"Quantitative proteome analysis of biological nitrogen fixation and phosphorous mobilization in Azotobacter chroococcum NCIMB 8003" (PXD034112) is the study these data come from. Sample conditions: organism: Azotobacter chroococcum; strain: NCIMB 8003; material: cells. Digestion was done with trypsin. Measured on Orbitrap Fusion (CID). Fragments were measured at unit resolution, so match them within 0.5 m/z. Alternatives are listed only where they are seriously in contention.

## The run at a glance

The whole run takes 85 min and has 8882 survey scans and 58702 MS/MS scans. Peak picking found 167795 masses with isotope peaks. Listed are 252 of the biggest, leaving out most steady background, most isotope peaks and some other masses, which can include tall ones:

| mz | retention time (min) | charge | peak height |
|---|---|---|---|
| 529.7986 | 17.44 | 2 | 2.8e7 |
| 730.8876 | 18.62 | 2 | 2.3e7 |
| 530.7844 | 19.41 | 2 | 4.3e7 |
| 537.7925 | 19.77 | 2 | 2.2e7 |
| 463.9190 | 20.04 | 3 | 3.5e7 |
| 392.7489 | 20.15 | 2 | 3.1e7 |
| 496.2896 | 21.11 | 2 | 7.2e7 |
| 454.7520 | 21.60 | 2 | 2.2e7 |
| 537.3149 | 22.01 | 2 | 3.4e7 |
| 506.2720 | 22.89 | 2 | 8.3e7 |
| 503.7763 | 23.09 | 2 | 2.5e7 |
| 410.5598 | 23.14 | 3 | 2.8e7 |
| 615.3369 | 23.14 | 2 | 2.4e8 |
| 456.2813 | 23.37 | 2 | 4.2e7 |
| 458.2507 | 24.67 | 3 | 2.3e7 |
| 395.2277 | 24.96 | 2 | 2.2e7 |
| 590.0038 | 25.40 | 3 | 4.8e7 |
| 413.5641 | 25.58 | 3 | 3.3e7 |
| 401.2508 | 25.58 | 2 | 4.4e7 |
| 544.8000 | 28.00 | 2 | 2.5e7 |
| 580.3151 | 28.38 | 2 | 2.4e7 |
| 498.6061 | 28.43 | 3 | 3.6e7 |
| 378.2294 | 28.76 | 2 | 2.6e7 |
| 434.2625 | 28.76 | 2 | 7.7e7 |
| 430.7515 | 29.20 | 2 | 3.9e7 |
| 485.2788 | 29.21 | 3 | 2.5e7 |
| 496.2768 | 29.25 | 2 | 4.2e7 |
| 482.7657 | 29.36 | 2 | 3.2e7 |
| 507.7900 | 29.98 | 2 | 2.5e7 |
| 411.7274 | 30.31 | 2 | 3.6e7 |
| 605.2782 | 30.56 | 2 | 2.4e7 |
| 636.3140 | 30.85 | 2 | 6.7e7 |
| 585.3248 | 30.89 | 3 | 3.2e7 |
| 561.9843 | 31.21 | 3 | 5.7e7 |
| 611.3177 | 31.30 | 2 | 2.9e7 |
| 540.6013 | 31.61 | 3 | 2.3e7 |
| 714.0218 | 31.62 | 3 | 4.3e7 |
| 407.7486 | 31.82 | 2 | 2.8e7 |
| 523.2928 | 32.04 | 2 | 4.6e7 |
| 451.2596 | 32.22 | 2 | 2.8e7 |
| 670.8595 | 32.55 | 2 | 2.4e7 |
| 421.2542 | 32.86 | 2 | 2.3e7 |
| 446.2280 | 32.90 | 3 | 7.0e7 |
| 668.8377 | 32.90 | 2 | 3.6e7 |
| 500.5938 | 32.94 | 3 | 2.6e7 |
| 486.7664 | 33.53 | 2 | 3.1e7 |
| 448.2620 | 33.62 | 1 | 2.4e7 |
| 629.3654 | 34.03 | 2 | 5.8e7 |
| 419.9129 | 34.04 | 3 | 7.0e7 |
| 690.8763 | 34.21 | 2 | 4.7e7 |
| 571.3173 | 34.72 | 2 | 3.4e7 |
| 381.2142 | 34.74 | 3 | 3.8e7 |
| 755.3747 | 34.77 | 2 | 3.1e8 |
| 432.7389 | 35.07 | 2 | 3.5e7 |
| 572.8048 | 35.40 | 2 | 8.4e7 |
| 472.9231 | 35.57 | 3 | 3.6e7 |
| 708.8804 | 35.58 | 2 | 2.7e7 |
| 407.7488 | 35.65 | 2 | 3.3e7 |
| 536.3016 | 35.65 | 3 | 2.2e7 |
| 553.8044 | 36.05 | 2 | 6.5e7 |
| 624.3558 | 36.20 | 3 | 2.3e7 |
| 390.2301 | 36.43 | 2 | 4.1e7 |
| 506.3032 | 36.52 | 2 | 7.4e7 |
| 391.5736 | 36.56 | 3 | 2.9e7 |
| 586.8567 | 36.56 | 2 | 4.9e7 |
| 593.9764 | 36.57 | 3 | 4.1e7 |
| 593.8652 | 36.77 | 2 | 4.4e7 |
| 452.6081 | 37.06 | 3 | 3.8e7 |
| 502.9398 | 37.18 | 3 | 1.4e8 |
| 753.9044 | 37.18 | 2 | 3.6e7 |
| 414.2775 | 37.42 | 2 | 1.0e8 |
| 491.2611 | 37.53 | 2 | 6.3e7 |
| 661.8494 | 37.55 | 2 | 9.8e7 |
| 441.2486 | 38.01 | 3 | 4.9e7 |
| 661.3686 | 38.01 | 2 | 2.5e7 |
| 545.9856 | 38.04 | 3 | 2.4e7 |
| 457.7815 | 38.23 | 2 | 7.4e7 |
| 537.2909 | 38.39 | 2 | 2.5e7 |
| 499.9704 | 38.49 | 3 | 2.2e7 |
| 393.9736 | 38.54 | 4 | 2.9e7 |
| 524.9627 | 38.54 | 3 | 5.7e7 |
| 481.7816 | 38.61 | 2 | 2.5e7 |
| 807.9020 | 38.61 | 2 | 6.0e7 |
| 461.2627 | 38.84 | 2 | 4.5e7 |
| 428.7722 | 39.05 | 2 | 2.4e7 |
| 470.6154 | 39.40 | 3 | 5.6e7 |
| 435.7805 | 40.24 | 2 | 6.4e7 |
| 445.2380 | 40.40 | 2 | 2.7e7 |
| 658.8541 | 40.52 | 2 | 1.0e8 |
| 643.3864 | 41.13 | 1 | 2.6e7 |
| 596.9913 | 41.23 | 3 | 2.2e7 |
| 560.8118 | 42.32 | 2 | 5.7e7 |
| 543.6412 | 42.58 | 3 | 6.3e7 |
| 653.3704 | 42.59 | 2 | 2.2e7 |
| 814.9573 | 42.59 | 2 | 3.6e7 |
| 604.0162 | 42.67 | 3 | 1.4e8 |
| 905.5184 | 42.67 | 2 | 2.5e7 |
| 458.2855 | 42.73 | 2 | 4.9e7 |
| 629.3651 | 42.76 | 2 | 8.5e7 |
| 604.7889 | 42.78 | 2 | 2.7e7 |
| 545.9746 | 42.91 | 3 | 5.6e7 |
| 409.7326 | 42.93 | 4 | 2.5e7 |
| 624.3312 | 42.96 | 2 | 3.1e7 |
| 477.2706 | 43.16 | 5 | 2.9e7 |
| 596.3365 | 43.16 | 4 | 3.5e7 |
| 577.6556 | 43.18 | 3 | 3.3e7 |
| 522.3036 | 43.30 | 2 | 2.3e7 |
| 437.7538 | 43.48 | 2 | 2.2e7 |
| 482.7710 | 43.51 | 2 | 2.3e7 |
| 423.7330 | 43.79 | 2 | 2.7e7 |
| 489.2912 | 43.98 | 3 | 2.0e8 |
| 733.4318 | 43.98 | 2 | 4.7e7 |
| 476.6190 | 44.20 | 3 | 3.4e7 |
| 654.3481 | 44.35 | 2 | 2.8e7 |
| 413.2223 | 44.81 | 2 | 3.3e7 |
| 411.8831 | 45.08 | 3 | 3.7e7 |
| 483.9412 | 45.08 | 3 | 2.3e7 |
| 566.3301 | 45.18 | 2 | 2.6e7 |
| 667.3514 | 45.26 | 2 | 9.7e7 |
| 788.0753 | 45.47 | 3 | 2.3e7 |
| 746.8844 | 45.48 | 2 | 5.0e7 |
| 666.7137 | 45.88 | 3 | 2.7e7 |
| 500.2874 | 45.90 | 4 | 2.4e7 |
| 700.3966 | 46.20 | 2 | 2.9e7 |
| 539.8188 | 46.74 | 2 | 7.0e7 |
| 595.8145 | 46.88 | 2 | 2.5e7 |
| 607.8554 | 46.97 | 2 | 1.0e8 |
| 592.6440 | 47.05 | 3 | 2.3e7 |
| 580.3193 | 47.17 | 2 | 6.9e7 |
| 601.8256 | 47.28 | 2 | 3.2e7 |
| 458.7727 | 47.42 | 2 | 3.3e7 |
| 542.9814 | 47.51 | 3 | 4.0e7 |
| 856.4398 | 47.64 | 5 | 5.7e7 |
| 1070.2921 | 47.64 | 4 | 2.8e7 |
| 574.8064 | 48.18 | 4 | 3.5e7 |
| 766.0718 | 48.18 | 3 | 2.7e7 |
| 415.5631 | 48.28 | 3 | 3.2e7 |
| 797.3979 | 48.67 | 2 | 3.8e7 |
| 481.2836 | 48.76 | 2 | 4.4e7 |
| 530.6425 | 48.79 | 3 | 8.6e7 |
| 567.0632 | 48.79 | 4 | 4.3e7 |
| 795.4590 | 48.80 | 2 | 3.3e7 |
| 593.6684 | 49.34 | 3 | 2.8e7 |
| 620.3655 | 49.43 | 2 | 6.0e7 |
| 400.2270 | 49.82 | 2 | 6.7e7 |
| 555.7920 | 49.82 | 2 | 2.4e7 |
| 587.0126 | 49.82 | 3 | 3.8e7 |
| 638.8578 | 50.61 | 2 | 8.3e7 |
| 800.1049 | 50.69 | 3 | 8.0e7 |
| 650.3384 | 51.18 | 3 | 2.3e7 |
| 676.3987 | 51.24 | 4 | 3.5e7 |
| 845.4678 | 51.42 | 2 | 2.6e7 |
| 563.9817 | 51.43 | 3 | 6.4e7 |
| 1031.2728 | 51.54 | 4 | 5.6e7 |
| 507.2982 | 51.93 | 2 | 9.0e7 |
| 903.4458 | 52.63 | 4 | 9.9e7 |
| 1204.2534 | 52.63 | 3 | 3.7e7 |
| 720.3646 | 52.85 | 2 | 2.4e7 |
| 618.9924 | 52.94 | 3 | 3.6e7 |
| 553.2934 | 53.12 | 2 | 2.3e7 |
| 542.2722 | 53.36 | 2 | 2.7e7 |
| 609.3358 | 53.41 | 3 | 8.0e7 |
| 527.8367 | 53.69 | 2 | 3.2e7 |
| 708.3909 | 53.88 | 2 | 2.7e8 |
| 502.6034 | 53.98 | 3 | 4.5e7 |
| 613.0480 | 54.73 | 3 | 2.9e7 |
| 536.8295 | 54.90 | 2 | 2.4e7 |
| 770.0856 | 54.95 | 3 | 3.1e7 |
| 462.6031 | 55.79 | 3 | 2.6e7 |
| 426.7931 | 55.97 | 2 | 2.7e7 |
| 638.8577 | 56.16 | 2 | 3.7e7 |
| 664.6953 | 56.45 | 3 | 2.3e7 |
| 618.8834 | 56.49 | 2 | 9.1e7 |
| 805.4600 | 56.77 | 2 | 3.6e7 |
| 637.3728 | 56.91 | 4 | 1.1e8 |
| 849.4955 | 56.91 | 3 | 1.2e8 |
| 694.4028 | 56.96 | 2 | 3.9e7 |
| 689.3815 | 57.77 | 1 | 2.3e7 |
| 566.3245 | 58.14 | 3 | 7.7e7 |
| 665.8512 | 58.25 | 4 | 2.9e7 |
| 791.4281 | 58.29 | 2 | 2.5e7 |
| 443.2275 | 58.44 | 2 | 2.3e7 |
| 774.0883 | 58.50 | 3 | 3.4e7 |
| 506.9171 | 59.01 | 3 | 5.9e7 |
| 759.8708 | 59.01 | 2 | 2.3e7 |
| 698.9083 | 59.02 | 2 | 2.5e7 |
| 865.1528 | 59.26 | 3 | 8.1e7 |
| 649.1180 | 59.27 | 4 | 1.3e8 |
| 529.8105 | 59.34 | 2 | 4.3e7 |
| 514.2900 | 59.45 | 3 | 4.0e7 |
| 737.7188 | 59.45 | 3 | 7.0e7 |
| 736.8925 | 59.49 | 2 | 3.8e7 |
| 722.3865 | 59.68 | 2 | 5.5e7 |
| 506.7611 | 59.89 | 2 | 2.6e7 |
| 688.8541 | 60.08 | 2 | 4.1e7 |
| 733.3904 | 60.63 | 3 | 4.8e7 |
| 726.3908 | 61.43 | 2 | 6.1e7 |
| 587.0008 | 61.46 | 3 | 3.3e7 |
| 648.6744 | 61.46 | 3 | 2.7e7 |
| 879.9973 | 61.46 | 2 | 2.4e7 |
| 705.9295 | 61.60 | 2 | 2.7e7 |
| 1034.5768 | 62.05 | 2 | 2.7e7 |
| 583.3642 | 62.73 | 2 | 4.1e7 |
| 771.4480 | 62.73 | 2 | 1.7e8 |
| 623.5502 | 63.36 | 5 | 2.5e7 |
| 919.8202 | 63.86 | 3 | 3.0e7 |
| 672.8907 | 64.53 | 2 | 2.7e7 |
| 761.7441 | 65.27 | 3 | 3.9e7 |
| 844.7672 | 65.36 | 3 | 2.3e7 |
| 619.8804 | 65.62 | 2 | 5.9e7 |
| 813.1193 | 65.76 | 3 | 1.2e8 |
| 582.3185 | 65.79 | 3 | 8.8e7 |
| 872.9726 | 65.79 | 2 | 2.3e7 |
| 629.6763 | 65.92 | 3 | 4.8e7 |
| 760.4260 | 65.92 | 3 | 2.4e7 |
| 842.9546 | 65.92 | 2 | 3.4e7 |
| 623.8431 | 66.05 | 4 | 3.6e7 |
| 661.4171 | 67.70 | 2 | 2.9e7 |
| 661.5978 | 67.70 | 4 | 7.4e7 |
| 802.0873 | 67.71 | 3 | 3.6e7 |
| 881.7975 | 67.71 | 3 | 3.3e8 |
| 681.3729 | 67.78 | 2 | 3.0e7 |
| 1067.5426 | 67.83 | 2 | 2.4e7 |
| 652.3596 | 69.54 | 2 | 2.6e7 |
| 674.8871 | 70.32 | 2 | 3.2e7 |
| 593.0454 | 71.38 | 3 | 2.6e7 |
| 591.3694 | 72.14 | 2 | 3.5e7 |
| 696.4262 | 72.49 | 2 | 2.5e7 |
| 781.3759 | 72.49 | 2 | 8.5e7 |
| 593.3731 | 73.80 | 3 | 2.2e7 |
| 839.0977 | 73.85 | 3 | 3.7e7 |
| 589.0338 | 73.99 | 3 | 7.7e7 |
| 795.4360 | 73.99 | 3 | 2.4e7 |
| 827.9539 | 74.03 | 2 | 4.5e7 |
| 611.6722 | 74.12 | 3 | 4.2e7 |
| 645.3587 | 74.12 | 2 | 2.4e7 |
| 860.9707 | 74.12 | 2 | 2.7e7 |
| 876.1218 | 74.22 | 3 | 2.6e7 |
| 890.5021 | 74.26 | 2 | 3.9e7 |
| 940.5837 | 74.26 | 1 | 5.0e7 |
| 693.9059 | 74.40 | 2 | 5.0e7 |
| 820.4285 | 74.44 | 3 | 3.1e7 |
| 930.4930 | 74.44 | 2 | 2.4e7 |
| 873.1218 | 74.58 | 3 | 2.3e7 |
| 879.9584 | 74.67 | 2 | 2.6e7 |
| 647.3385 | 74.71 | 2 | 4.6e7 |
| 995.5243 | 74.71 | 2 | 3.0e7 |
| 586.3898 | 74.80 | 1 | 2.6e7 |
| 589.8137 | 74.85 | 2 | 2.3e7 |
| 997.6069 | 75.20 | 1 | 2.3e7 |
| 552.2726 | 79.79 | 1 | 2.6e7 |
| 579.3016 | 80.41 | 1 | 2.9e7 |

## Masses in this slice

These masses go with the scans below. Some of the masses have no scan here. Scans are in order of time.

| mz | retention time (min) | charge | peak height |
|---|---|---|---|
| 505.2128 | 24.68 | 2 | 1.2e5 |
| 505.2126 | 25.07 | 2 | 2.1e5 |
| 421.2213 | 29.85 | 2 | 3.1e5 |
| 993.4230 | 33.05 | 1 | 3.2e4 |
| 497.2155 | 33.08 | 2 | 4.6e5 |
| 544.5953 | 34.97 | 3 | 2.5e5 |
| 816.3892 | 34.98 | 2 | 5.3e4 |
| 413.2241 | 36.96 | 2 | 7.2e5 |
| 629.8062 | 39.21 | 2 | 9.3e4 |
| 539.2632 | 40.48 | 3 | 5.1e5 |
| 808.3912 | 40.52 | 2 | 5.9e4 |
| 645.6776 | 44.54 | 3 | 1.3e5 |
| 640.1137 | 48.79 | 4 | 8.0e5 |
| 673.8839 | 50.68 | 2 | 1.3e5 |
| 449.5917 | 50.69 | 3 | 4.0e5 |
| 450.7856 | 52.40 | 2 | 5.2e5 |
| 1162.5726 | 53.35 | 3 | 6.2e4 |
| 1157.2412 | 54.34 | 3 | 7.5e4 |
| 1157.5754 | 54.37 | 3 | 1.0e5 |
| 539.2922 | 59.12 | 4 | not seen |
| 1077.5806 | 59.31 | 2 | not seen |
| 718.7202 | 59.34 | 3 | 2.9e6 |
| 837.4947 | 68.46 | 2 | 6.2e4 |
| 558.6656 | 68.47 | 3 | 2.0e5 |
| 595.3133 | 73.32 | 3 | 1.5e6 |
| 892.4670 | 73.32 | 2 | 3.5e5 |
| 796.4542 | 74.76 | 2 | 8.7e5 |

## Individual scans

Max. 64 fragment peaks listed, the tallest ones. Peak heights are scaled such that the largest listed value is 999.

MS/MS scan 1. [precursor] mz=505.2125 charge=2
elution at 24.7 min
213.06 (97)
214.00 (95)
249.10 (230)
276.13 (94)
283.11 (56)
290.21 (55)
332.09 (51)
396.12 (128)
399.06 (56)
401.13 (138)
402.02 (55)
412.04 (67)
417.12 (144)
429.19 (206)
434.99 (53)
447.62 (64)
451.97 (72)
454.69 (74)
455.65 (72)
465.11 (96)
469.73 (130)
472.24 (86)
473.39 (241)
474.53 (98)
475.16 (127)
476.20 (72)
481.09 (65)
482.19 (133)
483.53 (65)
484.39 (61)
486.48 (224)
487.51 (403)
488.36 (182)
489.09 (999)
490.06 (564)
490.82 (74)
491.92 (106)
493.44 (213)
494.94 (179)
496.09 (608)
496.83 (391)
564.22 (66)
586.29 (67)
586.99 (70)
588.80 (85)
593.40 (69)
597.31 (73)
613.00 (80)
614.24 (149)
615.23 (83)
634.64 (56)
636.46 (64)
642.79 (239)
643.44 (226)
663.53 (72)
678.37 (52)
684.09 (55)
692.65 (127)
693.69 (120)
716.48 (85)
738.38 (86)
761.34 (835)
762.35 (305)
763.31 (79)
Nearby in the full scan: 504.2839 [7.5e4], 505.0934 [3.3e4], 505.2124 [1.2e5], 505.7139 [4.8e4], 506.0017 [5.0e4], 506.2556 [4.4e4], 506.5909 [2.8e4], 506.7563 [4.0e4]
Putative peptide: TM[+15.9949]FNASEGH
Est. probability: 98%
Peak annotations: 213.06 [y2], 429.19 [y4], 614.24 [y6], 761.34 [y7], 454.69 [y8 2+], 249.10 [b2], 396.12 [b3], 597.31 [y6-NH3], 564.22 [b5-NH3], 482.19 [y5-H2O or a4], 496.09 [prec-H2O 2+], 762.35 [y7 iso1]

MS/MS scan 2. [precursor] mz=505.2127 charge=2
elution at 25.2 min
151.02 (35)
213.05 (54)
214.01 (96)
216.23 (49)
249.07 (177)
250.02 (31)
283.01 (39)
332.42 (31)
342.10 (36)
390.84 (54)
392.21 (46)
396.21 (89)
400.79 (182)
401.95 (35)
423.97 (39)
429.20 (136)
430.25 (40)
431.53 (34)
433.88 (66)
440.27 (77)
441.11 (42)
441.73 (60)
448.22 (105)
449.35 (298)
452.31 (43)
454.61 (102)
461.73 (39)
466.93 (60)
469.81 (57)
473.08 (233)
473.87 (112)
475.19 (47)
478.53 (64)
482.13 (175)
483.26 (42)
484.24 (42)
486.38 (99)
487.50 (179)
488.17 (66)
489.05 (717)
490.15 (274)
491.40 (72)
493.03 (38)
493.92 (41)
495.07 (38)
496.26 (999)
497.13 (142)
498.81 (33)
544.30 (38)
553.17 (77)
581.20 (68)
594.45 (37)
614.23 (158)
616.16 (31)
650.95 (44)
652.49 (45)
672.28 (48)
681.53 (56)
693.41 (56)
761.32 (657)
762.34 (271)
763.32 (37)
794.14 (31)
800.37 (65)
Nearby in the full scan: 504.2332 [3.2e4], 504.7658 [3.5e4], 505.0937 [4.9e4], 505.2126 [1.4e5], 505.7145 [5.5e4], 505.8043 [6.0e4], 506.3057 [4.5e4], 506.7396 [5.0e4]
The same precursor as scan 1. The peaks in common include that scan's b2, b3, y2, y4, y6, y7 and y8 2+.
Putative peptide: TM[+15.9949]FNASEGH
Est. probability: 99%
Peak annotations: 213.05 [y2], 342.10 [y3], 429.20 [y4], 614.23 [y6], 761.32 [y7], 454.61 [y8 2+], 249.07 [b2], 396.21 [b3], 581.20 [b5], 482.13 [y5-H2O or a4], 496.26 [prec-H2O 2+], 430.25 [y4 iso1], 762.34 [y7 iso1]

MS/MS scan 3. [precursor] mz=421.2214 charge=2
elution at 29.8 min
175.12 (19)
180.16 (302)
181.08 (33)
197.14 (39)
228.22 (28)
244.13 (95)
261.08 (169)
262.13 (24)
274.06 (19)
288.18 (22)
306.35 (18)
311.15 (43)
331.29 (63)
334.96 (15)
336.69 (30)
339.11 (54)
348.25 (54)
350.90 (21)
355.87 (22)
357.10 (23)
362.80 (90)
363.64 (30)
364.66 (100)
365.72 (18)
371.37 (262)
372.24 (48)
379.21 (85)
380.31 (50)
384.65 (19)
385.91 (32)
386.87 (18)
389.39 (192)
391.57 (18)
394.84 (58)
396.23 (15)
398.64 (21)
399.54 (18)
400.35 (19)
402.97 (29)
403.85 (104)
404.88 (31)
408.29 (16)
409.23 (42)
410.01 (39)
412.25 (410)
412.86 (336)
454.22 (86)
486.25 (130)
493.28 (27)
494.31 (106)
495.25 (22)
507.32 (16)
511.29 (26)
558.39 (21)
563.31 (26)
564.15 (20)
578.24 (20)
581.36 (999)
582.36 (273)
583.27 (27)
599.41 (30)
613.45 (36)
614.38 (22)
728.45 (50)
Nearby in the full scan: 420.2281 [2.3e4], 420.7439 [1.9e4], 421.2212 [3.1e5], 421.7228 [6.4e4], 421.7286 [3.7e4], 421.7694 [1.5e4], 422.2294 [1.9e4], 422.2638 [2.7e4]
Putative peptide: LM[+15.9949]SYGRV
Est. probability: 99%
Peak annotations: 331.29 [y3], 494.31 [y4], 581.36 [y5], 728.45 [y6], 364.66 [y6 2+], 261.08 [b2], 348.25 [b3], 511.29 [b4], 362.80 [b6 2+], 563.31 [y5-H2O], 244.13 [b2-NH3], 493.28 [b4-H2O], 412.25 [prec-H2O 2+], 495.25 [y4 iso1], 582.36 [y5 iso1]

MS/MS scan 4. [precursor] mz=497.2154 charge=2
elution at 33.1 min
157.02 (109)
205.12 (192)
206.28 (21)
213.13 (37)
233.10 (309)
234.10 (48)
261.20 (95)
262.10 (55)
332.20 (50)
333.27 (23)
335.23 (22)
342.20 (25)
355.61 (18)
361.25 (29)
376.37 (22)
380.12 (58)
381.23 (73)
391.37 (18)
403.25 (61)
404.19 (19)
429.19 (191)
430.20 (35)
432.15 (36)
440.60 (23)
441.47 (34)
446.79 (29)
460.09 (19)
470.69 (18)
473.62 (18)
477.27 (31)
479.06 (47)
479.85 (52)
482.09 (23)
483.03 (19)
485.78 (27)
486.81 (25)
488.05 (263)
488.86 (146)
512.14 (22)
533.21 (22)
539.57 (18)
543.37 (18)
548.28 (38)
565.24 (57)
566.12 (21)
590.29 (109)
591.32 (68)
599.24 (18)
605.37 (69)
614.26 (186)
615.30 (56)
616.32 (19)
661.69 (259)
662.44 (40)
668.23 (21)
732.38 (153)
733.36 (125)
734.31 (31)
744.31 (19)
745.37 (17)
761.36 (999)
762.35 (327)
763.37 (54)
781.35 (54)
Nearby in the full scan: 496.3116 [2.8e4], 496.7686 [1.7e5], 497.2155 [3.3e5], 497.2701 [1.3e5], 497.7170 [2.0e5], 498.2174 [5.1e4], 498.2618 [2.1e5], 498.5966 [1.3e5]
Relative to scan 1, this peptide measures about 15.99 Da lighter. The peaks in common include scan 1's y2, y4, y6 and y7. Shifted by that mass: that scan's b2 to 233.10, b3 to 380.12.
Putative peptide: TMFNASEGH
Est. probability: 99%
Peak annotations: 213.13 [y2], 342.20 [y3], 429.19 [y4], 614.26 [y6], 761.36 [y7], 233.10 [b2], 380.12 [b3], 565.24 [b5], 781.35 [b7], 477.27 [b4-NH3], 548.28 [b5-NH3], 205.12 [a2], 488.05 [prec-H2O 2+], 430.20 [y4 iso1], 566.12 [b5 iso1], 615.30 [y6 iso1], 762.35 [y7 iso1]

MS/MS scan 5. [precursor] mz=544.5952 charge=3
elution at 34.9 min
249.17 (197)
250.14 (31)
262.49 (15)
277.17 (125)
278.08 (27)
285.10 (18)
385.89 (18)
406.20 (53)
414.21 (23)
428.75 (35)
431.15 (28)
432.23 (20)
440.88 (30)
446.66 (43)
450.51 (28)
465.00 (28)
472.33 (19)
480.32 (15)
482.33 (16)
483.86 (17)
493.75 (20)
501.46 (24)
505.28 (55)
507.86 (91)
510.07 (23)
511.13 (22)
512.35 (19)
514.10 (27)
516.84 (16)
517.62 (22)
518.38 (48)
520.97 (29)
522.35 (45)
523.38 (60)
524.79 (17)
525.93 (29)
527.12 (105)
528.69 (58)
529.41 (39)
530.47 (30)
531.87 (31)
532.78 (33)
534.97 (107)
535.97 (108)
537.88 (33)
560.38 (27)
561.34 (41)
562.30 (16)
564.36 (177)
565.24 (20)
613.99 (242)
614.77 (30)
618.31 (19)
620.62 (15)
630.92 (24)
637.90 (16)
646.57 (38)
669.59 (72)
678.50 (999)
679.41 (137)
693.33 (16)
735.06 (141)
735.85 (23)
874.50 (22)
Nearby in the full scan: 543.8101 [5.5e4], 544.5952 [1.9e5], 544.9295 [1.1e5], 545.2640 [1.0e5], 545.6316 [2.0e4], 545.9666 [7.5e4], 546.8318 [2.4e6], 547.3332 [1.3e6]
Putative peptide: YLEVLDESHM[+15.9949]HSR
Est. probability: 98%
Peak annotations: 507.86 [y8 2+], 564.36 [y9 2+], 613.99 [y10 2+], 678.50 [y11 2+], 735.06 [y12 2+], 277.17 [b2], 406.20 [b3], 505.28 [b4], 534.97 [b9-H2O 2+], 249.17 [a2]

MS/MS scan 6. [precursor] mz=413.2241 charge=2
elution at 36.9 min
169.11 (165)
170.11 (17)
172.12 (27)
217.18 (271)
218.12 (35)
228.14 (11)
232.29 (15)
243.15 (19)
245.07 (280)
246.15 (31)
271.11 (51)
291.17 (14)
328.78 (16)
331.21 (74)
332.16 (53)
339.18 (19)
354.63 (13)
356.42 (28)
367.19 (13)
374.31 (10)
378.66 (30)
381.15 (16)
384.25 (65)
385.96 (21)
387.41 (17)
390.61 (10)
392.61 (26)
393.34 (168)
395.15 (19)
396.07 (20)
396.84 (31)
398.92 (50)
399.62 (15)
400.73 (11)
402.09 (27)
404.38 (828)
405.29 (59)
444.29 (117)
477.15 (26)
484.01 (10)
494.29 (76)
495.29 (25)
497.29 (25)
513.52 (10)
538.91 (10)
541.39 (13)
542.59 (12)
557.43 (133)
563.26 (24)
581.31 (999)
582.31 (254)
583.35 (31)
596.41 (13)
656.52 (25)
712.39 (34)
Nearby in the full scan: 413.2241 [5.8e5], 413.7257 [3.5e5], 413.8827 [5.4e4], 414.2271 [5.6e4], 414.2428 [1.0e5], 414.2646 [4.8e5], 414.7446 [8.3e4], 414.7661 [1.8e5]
Relative to scan 3, the neutral mass is about 15.99 Da lighter. Recurring here: that scan's y3, y4 and y5. Moved by the same mass: that scan's b2 to 245.07, b3 to 332.16, y6 to 712.39.
Putative peptide: LMSYGRV
Est. probability: 98%
Peak annotations: 331.21 [y3], 494.29 [y4], 581.31 [y5], 712.39 [y6], 245.07 [b2], 332.16 [b3], 563.26 [y5-H2O], 217.18 [a2], 404.38 [prec-H2O 2+], 582.31 [y5 iso1]

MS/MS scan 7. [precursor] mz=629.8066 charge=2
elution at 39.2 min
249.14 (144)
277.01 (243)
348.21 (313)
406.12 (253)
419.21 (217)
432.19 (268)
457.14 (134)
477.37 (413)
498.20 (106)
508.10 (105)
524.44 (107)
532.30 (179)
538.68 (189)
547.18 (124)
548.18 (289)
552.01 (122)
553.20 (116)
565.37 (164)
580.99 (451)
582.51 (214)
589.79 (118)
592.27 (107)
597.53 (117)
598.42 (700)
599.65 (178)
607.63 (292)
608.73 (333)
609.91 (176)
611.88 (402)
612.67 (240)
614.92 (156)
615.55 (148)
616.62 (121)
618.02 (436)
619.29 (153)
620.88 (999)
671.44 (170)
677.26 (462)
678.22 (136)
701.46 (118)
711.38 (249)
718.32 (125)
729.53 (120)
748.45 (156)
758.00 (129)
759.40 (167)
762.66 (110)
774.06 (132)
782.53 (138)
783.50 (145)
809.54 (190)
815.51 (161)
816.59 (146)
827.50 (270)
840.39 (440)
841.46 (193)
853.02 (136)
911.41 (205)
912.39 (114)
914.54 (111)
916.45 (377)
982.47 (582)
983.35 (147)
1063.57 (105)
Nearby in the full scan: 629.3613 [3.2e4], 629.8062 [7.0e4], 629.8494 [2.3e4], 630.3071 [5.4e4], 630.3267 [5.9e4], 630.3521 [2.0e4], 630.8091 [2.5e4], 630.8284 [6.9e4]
Putative peptide: IYAAYEAAC[+57.0215]AR
Est. probability: 99%
Peak annotations: 406.12 [y3], 477.37 [y4], 548.18 [y5], 677.26 [y6], 840.39 [y7], 911.41 [y8], 982.47 [y9], 348.21 [b3], 419.21 [b4], 711.38 [b6], 249.14 [a2], 620.88 [prec-H2O 2+], 678.22 [y6 iso1], 841.46 [y7 iso1], 912.39 [y8 iso1], 983.35 [y9 iso1]

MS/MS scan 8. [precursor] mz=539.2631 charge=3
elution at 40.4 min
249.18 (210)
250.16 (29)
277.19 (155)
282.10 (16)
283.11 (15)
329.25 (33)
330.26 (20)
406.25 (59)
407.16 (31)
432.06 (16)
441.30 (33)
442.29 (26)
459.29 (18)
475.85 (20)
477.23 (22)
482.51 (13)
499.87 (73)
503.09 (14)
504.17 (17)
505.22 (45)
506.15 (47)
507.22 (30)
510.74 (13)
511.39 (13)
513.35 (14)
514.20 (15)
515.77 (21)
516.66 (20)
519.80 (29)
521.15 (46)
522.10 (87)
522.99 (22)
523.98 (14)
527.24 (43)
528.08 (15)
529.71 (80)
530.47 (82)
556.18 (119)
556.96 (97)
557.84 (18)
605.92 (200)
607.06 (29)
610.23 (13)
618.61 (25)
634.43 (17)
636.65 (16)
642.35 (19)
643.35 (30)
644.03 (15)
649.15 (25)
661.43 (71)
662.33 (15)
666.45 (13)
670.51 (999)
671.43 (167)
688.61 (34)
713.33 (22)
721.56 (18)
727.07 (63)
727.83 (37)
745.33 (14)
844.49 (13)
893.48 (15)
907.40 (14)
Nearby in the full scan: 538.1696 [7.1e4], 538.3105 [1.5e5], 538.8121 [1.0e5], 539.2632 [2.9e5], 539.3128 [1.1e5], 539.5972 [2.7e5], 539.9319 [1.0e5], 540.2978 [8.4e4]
Compared with scan 5, the neutral mass is about 16.00 Da lighter. The peaks in common include that scan's b2, b3 and b4. Moved by the same mass, divided by the ion's charge: that scan's y8 2+ to 499.87, y9 2+ to 556.18, y10 2+ to 605.92, y11 2+ to 670.51, y12 2+ to 727.07.
Putative peptide: YLEVLDESHMHSR
Est. probability: 99%
Peak annotations: 530.47 [y4], 499.87 [y8 2+], 556.18 [y9 2+], 605.92 [y10 2+], 670.51 [y11 2+], 727.07 [y12 2+], 277.19 [b2], 406.25 [b3], 505.22 [b4], 249.18 [a2]

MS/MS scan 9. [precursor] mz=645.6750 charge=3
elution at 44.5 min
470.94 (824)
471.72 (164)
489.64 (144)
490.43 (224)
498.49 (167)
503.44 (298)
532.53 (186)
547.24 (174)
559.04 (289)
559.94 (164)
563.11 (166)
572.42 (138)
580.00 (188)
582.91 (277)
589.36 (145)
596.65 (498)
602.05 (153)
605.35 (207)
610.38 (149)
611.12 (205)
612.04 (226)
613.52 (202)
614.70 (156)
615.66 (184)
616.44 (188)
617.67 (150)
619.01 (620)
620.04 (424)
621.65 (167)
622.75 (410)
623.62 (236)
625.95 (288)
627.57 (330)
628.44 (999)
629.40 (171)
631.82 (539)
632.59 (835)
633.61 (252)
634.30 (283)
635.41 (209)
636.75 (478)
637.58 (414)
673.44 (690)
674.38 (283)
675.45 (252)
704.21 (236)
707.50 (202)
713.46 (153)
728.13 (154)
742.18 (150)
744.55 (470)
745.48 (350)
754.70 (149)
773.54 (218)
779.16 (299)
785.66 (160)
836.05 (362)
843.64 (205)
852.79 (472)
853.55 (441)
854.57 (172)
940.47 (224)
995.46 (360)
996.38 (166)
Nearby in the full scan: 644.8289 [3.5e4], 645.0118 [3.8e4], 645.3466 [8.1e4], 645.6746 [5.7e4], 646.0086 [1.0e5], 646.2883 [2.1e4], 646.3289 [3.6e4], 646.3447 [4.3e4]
Putative peptide: TESEPHATAAPVAGLINEK
Est. probability: 99%
Peak annotations: 503.44 [y4], 616.44 [y5], 673.44 [y6], 744.55 [y7], 843.64 [y8], 470.94 [y9 2+], 995.46 [b10], 498.49 [b10 2+], 596.65 [b12 2+], 631.82 [b13 2+], 773.54 [b16 2+], 674.38 [y6 iso1], 996.38 [b10 iso1]

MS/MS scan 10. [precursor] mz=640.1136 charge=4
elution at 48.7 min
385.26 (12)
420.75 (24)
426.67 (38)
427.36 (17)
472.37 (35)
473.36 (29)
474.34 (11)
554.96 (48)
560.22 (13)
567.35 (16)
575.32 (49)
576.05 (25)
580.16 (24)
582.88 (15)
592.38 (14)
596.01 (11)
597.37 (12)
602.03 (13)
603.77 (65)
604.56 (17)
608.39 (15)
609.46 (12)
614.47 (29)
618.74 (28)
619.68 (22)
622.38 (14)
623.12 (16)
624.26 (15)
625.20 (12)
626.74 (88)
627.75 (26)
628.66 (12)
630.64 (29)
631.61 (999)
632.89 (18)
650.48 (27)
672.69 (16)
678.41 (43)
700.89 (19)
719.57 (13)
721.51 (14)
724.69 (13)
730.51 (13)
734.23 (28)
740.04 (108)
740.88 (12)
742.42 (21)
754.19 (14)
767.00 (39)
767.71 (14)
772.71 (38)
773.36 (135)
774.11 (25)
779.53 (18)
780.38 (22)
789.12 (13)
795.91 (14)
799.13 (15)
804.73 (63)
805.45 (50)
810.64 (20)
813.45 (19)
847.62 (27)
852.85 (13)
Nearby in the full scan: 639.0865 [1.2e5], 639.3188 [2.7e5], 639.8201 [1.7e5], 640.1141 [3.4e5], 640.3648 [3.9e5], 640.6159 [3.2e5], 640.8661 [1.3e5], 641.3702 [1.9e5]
Putative peptide: unknown

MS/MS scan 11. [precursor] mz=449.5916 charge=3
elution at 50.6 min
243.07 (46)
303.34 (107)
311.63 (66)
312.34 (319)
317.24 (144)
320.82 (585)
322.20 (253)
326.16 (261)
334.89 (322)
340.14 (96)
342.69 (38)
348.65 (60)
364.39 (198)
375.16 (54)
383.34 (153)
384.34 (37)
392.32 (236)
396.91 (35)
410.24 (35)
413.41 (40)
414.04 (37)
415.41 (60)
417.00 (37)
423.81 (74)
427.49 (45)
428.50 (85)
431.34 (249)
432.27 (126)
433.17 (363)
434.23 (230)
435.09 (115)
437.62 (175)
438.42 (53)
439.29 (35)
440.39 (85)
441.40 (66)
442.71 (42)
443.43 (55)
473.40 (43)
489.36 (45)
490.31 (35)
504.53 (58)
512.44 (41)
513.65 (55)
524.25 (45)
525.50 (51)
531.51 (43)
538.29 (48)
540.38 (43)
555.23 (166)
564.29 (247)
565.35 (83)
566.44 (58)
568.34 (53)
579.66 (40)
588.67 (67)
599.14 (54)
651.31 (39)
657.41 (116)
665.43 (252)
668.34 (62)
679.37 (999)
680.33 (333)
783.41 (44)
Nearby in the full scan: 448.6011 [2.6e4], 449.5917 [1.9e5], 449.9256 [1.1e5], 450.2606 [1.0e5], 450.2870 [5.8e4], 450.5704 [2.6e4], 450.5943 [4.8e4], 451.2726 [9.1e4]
Putative peptide: QKLNAIDLEFR
Est. probability: 99%
Peak annotations: 322.20 [y2], 564.29 [y4], 679.37 [y5], 340.14 [y5 2+], 396.91 [y6 2+], 489.36 [y8 2+], 555.23 [b5], 668.34 [b6], 334.89 [b6 2+], 783.41 [b7], 392.32 [b7 2+], 433.17 [y3-H2O], 383.34 [b7-H2O 2+], 565.35 [y4 iso1], 680.33 [y5 iso1]

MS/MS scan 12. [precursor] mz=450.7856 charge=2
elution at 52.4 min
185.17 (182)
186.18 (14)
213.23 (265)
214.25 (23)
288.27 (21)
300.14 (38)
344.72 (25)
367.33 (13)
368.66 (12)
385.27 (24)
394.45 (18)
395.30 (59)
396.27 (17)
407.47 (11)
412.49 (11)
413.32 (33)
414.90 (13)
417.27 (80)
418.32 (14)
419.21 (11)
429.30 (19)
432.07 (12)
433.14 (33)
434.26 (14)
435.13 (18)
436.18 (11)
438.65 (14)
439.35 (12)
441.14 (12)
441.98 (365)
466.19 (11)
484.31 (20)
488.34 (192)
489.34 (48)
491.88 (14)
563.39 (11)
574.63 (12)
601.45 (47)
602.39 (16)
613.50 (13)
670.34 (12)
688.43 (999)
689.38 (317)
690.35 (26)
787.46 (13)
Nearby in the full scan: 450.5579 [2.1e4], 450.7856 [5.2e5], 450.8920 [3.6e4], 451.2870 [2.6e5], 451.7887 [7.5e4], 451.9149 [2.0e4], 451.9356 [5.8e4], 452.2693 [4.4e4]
Putative peptide: LVSLAELR
Est. probability: 99%
Peak annotations: 288.27 [y2], 417.27 [y3], 488.34 [y4], 601.45 [y5], 688.43 [y6], 344.72 [y6 2+], 213.23 [b2], 300.14 [b3], 413.32 [b4], 484.31 [b5], 395.30 [b4-H2O], 185.17 [a2], 441.98 [prec-H2O 2+], 396.27 [b4-H2O iso1], 418.32 [y3 iso1], 489.34 [y4 iso1], 602.39 [y5 iso1], 689.38 [y6 iso1]

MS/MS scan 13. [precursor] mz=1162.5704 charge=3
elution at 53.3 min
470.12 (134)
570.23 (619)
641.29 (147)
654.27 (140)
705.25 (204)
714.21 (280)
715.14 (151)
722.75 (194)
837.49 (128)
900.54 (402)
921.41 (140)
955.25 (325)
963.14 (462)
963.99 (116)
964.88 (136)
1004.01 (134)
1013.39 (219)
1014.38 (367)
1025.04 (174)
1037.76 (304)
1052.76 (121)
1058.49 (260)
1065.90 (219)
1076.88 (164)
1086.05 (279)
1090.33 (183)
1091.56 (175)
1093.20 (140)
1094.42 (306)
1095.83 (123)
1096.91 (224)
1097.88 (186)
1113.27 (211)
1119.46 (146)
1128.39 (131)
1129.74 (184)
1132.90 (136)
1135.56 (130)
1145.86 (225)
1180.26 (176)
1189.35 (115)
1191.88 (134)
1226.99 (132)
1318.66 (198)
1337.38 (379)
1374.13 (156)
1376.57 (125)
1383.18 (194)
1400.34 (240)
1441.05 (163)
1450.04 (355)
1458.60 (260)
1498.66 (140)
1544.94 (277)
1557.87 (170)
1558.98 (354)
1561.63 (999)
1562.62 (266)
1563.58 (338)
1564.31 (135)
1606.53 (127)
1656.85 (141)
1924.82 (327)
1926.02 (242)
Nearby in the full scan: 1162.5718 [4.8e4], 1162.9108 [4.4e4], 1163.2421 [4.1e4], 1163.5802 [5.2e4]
Putative peptide: M[+15.9949]QTDTTRENPQGSVPQAADSNLDLSATAPGQLR
Est. probability: 90%
Peak annotations: 570.23 [y5], 641.29 [y6], 900.54 [y9], 1013.39 [y10], 1128.39 [y11], 1557.87 [y15], 1924.82 [y19], 963.14 [y19 2+], 1093.20 [b9], 1561.63 [b14], 964.88 [b18 2+], 1065.90 [b20 2+], 1337.38 [b25 2+], 1458.60 [b28 2+], 1318.66 [y26 2+ or b11], 1450.04 [b28-H2O 2+ or b28-NH3 2+], 1562.62 [b14 iso1], 1926.02 [y19 iso1]

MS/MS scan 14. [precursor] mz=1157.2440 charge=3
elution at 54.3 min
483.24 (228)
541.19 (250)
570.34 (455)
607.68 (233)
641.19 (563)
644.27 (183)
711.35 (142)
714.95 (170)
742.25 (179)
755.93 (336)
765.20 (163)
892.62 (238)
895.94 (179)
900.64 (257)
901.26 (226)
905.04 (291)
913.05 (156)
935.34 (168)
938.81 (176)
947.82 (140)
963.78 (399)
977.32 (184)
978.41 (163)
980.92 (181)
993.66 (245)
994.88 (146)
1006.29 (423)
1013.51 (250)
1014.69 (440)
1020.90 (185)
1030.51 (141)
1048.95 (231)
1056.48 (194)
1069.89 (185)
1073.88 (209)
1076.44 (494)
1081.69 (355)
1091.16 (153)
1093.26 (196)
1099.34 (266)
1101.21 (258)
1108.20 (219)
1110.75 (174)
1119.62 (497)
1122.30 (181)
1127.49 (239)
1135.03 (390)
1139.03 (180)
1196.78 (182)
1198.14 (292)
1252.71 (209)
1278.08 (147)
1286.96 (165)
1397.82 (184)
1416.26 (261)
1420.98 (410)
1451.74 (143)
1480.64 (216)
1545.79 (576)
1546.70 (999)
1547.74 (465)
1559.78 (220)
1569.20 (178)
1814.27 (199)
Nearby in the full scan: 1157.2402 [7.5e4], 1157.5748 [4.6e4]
Relative to scan 13, the neutral mass is about 15.98 Da lighter. Recurring here: that scan's y5, y6, y9 and y10. Moved by the same mass: scan 13's b14 to 1545.79.
Putative peptide: MQTDTTRENPQGSVPQAADSNLDLSATAPGQLR
Est. probability: 90%
Peak annotations: 570.34 [y5], 641.19 [y6], 742.25 [y7], 900.64 [y9], 1013.51 [y10], 1056.48 [y21 2+], 1545.79 [b14], 1014.69 [b19 2+]

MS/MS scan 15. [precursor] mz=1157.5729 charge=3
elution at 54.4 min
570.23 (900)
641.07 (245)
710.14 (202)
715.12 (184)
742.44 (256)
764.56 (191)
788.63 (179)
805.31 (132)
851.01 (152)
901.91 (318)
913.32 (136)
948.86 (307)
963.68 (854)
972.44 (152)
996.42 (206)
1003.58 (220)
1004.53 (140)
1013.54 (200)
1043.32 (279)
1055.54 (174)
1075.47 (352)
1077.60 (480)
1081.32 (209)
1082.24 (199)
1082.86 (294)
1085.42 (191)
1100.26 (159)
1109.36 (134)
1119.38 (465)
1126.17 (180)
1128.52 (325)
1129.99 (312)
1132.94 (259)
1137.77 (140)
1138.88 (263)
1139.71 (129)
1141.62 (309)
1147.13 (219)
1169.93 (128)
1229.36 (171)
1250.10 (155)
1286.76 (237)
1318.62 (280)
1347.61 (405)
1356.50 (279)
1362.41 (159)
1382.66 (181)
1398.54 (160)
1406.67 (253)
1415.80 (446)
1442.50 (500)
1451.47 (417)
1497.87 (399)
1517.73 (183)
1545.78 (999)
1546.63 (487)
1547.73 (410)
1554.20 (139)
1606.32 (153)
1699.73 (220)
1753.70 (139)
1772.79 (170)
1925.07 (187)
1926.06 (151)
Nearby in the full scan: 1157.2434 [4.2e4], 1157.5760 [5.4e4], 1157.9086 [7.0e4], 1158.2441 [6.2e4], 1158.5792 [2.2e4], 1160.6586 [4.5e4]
Putative peptide: MQTDTTRENPQGSVPQAADSN[+0.9840]LDLSATAPGQLR
Est. probability: 25%
Next best: MQTDTTRENPQGSVPQ[+0.9840]AADSNLDLSATAPGQLR, 20%; MQTDTTRENPQ[+0.9840]GSVPQAADSNLDLSATAPGQLR, 15%; MQTDTTRENPQGSVPQAADSNLDLSATAPGQLR via the M+1 peak, 10%
Peak annotations, assuming the first: 570.23 [y5], 742.44 [y7], 1013.54 [y10], 1128.52 [y11], 851.01 [y17 2+], 963.68 [y19 2+], 1085.42 [y22 2+], 1606.32 [y31 2+], 1077.60 [b9], 1545.78 [b14], 1229.36 [b23 2+], 1415.80 [b27 2+], 1451.47 [b28 2+], 1406.67 [b27-H2O 2+], 1517.73 [a14], 1546.63 [b14 iso1]

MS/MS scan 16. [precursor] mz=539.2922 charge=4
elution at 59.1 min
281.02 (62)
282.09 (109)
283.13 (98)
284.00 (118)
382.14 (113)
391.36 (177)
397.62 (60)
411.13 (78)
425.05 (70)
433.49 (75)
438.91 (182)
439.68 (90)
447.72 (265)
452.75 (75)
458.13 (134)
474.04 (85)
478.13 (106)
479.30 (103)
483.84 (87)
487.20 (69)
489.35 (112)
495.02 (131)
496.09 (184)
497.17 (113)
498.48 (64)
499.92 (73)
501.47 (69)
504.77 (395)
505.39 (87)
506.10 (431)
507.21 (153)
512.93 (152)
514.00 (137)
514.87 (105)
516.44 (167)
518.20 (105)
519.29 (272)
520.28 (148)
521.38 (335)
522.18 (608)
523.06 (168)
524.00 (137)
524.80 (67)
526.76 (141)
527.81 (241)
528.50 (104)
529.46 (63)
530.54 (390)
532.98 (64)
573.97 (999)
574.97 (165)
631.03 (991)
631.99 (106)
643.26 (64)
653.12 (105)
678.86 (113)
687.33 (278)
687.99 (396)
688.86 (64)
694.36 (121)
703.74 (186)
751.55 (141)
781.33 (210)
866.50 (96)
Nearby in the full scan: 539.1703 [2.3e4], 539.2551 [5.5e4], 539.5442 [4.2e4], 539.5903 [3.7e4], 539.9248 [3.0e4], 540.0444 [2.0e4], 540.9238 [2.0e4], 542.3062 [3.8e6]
Putative peptide: GHLSEEQLNPANVEKLFTK
Est. probability: 90%
Peak annotations: 573.97 [y10 2+], 631.03 [y11 2+], 501.47 [y13 3+], 781.33 [b7], 391.36 [b7 2+], 447.72 [b8 2+], 504.77 [b9 2+]

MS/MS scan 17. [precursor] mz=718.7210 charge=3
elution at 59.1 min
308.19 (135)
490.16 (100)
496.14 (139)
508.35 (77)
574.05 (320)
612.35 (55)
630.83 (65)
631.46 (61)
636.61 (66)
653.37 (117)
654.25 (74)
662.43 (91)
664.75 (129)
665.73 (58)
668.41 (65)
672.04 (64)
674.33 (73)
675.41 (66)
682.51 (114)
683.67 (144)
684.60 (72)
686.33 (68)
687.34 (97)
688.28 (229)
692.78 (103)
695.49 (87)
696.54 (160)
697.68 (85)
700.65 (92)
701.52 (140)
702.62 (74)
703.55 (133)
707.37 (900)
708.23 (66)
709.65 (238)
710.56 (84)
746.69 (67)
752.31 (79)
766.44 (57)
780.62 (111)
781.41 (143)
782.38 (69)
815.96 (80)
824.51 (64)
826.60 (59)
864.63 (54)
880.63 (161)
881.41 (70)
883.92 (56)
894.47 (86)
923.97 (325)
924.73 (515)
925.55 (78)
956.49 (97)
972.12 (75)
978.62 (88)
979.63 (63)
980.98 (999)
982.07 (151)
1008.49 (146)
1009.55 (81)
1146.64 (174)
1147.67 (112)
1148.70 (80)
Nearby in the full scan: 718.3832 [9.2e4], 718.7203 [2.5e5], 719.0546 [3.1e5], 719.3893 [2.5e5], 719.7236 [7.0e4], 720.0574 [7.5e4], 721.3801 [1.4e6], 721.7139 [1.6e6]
The same neutral mass as scan 16, at another charge and at about the same time. The peaks in common include that scan's b7, y10 2+ and y11 2+.
Putative peptide: GHLSEEQLNPANVEKLFTK
Est. probability: 99%
Peak annotations: 508.35 [y4], 864.63 [y7], 978.62 [y8], 1146.64 [y10], 574.05 [y10 2+], 630.83 [y11 2+], 687.34 [y12 2+], 815.96 [y14 2+], 923.97 [y16 2+], 980.98 [y17 2+], 308.19 [b3], 653.37 [b6], 781.41 [b7], 894.47 [b8], 1008.49 [b9], 695.49 [b13 2+], 686.33 [b13-H2O 2+], 880.63 [y15 2+ or b16 2+], 782.38 [b7 iso1], 979.63 [y8 iso1], 1009.55 [b9 iso1], 1147.67 [y10 iso1]

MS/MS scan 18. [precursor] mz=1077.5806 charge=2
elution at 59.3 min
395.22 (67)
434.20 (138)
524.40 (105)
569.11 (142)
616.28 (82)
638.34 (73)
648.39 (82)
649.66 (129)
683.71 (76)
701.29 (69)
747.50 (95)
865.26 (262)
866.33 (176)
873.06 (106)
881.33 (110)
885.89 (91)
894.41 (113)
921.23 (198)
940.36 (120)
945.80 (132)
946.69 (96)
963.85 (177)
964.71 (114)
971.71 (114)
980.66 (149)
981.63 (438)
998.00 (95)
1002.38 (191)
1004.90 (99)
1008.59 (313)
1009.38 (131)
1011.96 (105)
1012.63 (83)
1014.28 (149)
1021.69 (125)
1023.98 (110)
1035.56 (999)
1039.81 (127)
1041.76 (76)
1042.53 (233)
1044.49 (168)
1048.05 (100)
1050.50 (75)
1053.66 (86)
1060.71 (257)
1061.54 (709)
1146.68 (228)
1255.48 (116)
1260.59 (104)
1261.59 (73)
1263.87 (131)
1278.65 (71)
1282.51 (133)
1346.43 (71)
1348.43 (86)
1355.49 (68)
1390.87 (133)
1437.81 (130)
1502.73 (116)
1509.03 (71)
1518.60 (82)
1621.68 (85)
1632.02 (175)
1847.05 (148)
Same neutral mass as scan 17, at another charge and at about the same time. The peaks in common include scan 17's b8, b9 and y10.
Putative peptide: GHLSEEQLNPANVEKLFTK
Est. probability: 90%
Peak annotations: 1146.68 [y10], 1260.59 [y11], 1847.05 [y16], 524.40 [b5], 894.41 [b8], 1008.59 [b9], 1518.60 [b14], 747.50 [y6-H2O], 1261.59 [y11 iso1]

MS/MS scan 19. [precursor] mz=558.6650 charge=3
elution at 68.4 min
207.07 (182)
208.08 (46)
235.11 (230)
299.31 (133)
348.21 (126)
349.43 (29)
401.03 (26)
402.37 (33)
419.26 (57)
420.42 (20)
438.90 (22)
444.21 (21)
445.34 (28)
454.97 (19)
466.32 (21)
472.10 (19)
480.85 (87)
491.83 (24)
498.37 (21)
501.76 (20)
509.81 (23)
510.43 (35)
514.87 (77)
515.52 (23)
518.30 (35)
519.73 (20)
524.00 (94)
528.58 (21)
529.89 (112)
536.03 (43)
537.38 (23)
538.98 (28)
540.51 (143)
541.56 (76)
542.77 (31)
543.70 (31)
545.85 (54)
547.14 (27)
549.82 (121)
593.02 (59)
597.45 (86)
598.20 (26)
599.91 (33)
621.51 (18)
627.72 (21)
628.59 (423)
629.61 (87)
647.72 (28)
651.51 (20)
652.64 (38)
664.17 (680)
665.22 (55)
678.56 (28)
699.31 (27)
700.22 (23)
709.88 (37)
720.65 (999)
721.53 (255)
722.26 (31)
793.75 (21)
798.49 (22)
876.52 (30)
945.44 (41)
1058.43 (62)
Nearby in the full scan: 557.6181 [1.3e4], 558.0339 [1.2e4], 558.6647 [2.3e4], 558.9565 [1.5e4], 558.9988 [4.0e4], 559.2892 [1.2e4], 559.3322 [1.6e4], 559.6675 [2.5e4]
Putative peptide: SFLAGEDRGLLLAALK
Est. probability: 99%
Peak annotations: 402.37 [y4], 798.49 [y8], 599.91 [y11 2+], 664.17 [y13 2+], 720.65 [y14 2+], 480.85 [y14 3+], 529.89 [y15 3+], 235.11 [b2], 348.21 [b3], 419.26 [b4], 876.52 [b8], 438.90 [b8 2+], 524.00 [b10 2+], 498.37 [y5-NH3], 207.07 [a2], 628.59 [y6 or y12 2+], 420.42 [b4 iso1]

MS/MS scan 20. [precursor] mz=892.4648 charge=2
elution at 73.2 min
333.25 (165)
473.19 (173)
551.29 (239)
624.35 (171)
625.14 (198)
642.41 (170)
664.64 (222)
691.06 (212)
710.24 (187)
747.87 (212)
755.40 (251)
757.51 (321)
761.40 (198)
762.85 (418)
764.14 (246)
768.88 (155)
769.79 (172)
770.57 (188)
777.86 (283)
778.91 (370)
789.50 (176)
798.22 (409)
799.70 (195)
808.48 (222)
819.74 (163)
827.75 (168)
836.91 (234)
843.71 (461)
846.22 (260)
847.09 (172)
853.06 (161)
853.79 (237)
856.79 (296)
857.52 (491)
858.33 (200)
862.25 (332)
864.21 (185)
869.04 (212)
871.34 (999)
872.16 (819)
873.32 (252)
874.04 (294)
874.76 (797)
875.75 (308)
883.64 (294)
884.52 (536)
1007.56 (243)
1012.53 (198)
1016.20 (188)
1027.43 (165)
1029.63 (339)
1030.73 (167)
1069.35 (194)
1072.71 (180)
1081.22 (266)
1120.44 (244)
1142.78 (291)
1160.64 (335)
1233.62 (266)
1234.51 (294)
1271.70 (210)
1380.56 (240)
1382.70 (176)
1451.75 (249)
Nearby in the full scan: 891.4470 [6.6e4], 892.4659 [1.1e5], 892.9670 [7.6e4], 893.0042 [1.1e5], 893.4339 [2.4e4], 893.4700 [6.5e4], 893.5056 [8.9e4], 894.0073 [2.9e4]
Putative peptide: APSEQEIHDLIFAWK
Est. probability: 99%
Peak annotations: 333.25 [y2], 551.29 [y4], 664.64 [y5], 1029.63 [y8], 1142.78 [y9], 1271.70 [y10], 808.48 [y13 2+], 642.41 [b6], 755.40 [b7], 1007.56 [b9], 1120.44 [b10], 1233.62 [b11], 1380.56 [b12], 1451.75 [b13], 1012.53 [y8-NH3], 1382.70 [y11-NH3], 624.35 [b6-H2O], 883.64 [prec-H2O 2+], 1030.73 [y8 iso1]

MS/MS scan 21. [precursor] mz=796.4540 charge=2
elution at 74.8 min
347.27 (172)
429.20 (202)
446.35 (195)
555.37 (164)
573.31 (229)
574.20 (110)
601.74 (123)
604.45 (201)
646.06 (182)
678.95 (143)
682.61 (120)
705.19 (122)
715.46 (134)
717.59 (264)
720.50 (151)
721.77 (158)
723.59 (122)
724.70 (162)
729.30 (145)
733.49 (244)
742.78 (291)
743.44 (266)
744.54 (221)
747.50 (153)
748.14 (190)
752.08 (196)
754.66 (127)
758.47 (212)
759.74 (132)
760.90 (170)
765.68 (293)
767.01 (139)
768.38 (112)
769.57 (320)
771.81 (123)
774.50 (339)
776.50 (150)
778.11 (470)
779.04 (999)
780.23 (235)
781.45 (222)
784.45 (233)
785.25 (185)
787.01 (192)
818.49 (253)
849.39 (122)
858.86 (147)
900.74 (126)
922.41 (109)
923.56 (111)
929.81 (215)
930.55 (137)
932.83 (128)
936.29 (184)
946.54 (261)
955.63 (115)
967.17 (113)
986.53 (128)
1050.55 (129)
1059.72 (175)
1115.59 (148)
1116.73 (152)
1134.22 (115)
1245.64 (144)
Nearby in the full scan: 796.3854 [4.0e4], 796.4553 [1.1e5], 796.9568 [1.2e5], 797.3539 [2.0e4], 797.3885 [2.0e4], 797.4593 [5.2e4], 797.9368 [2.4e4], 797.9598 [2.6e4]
Putative peptide: SALNFLQTLSAVATR
Est. probability: 98%
Peak annotations: 347.27 [y3], 446.35 [y4], 604.45 [y6], 818.49 [y8], 946.54 [y9], 1059.72 [y10], 774.50 [b7], 717.59 [y7 or y13 2+]

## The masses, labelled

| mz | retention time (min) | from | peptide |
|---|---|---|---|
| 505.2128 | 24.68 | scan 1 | TM[+15.9949]FNASEGH |
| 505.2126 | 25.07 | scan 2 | TM[+15.9949]FNASEGH |
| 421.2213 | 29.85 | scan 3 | LM[+15.9949]SYGRV |
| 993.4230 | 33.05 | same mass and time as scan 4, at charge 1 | TMFNASEGH |
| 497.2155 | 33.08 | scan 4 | TMFNASEGH |
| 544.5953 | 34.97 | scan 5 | YLEVLDESHM[+15.9949]HSR |
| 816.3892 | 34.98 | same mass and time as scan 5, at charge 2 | YLEVLDESHM[+15.9949]HSR |
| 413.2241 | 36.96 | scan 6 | LMSYGRV |
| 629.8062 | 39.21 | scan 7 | IYAAYEAAC[+57.0215]AR |
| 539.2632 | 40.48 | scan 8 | YLEVLDESHMHSR |
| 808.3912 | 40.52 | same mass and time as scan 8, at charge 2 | YLEVLDESHMHSR |
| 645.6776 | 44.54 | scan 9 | TESEPHATAAPVAGLINEK |
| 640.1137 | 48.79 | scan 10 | unknown |
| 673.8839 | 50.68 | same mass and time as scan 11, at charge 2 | QKLNAIDLEFR |
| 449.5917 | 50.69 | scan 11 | QKLNAIDLEFR |
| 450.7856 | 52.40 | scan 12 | LVSLAELR |
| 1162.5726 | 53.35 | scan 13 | M[+15.9949]QTDTTRENPQGSVPQAADSNLDLSATAPGQLR |
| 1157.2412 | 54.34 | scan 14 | MQTDTTRENPQGSVPQAADSNLDLSATAPGQLR |
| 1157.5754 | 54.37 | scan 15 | MQTDTTRENPQGSVPQAADSN[+0.9840]LDLSATAPGQLR (only a guess) |
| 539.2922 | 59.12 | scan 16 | GHLSEEQLNPANVEKLFTK |
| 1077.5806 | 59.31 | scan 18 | GHLSEEQLNPANVEKLFTK |
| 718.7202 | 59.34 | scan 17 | GHLSEEQLNPANVEKLFTK |
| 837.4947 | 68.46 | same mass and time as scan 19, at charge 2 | SFLAGEDRGLLLAALK |
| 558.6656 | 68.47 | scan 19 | SFLAGEDRGLLLAALK |
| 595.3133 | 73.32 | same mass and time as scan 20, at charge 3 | APSEQEIHDLIFAWK |
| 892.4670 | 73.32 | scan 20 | APSEQEIHDLIFAWK |
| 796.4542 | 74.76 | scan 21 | SALNFLQTLSAVATR |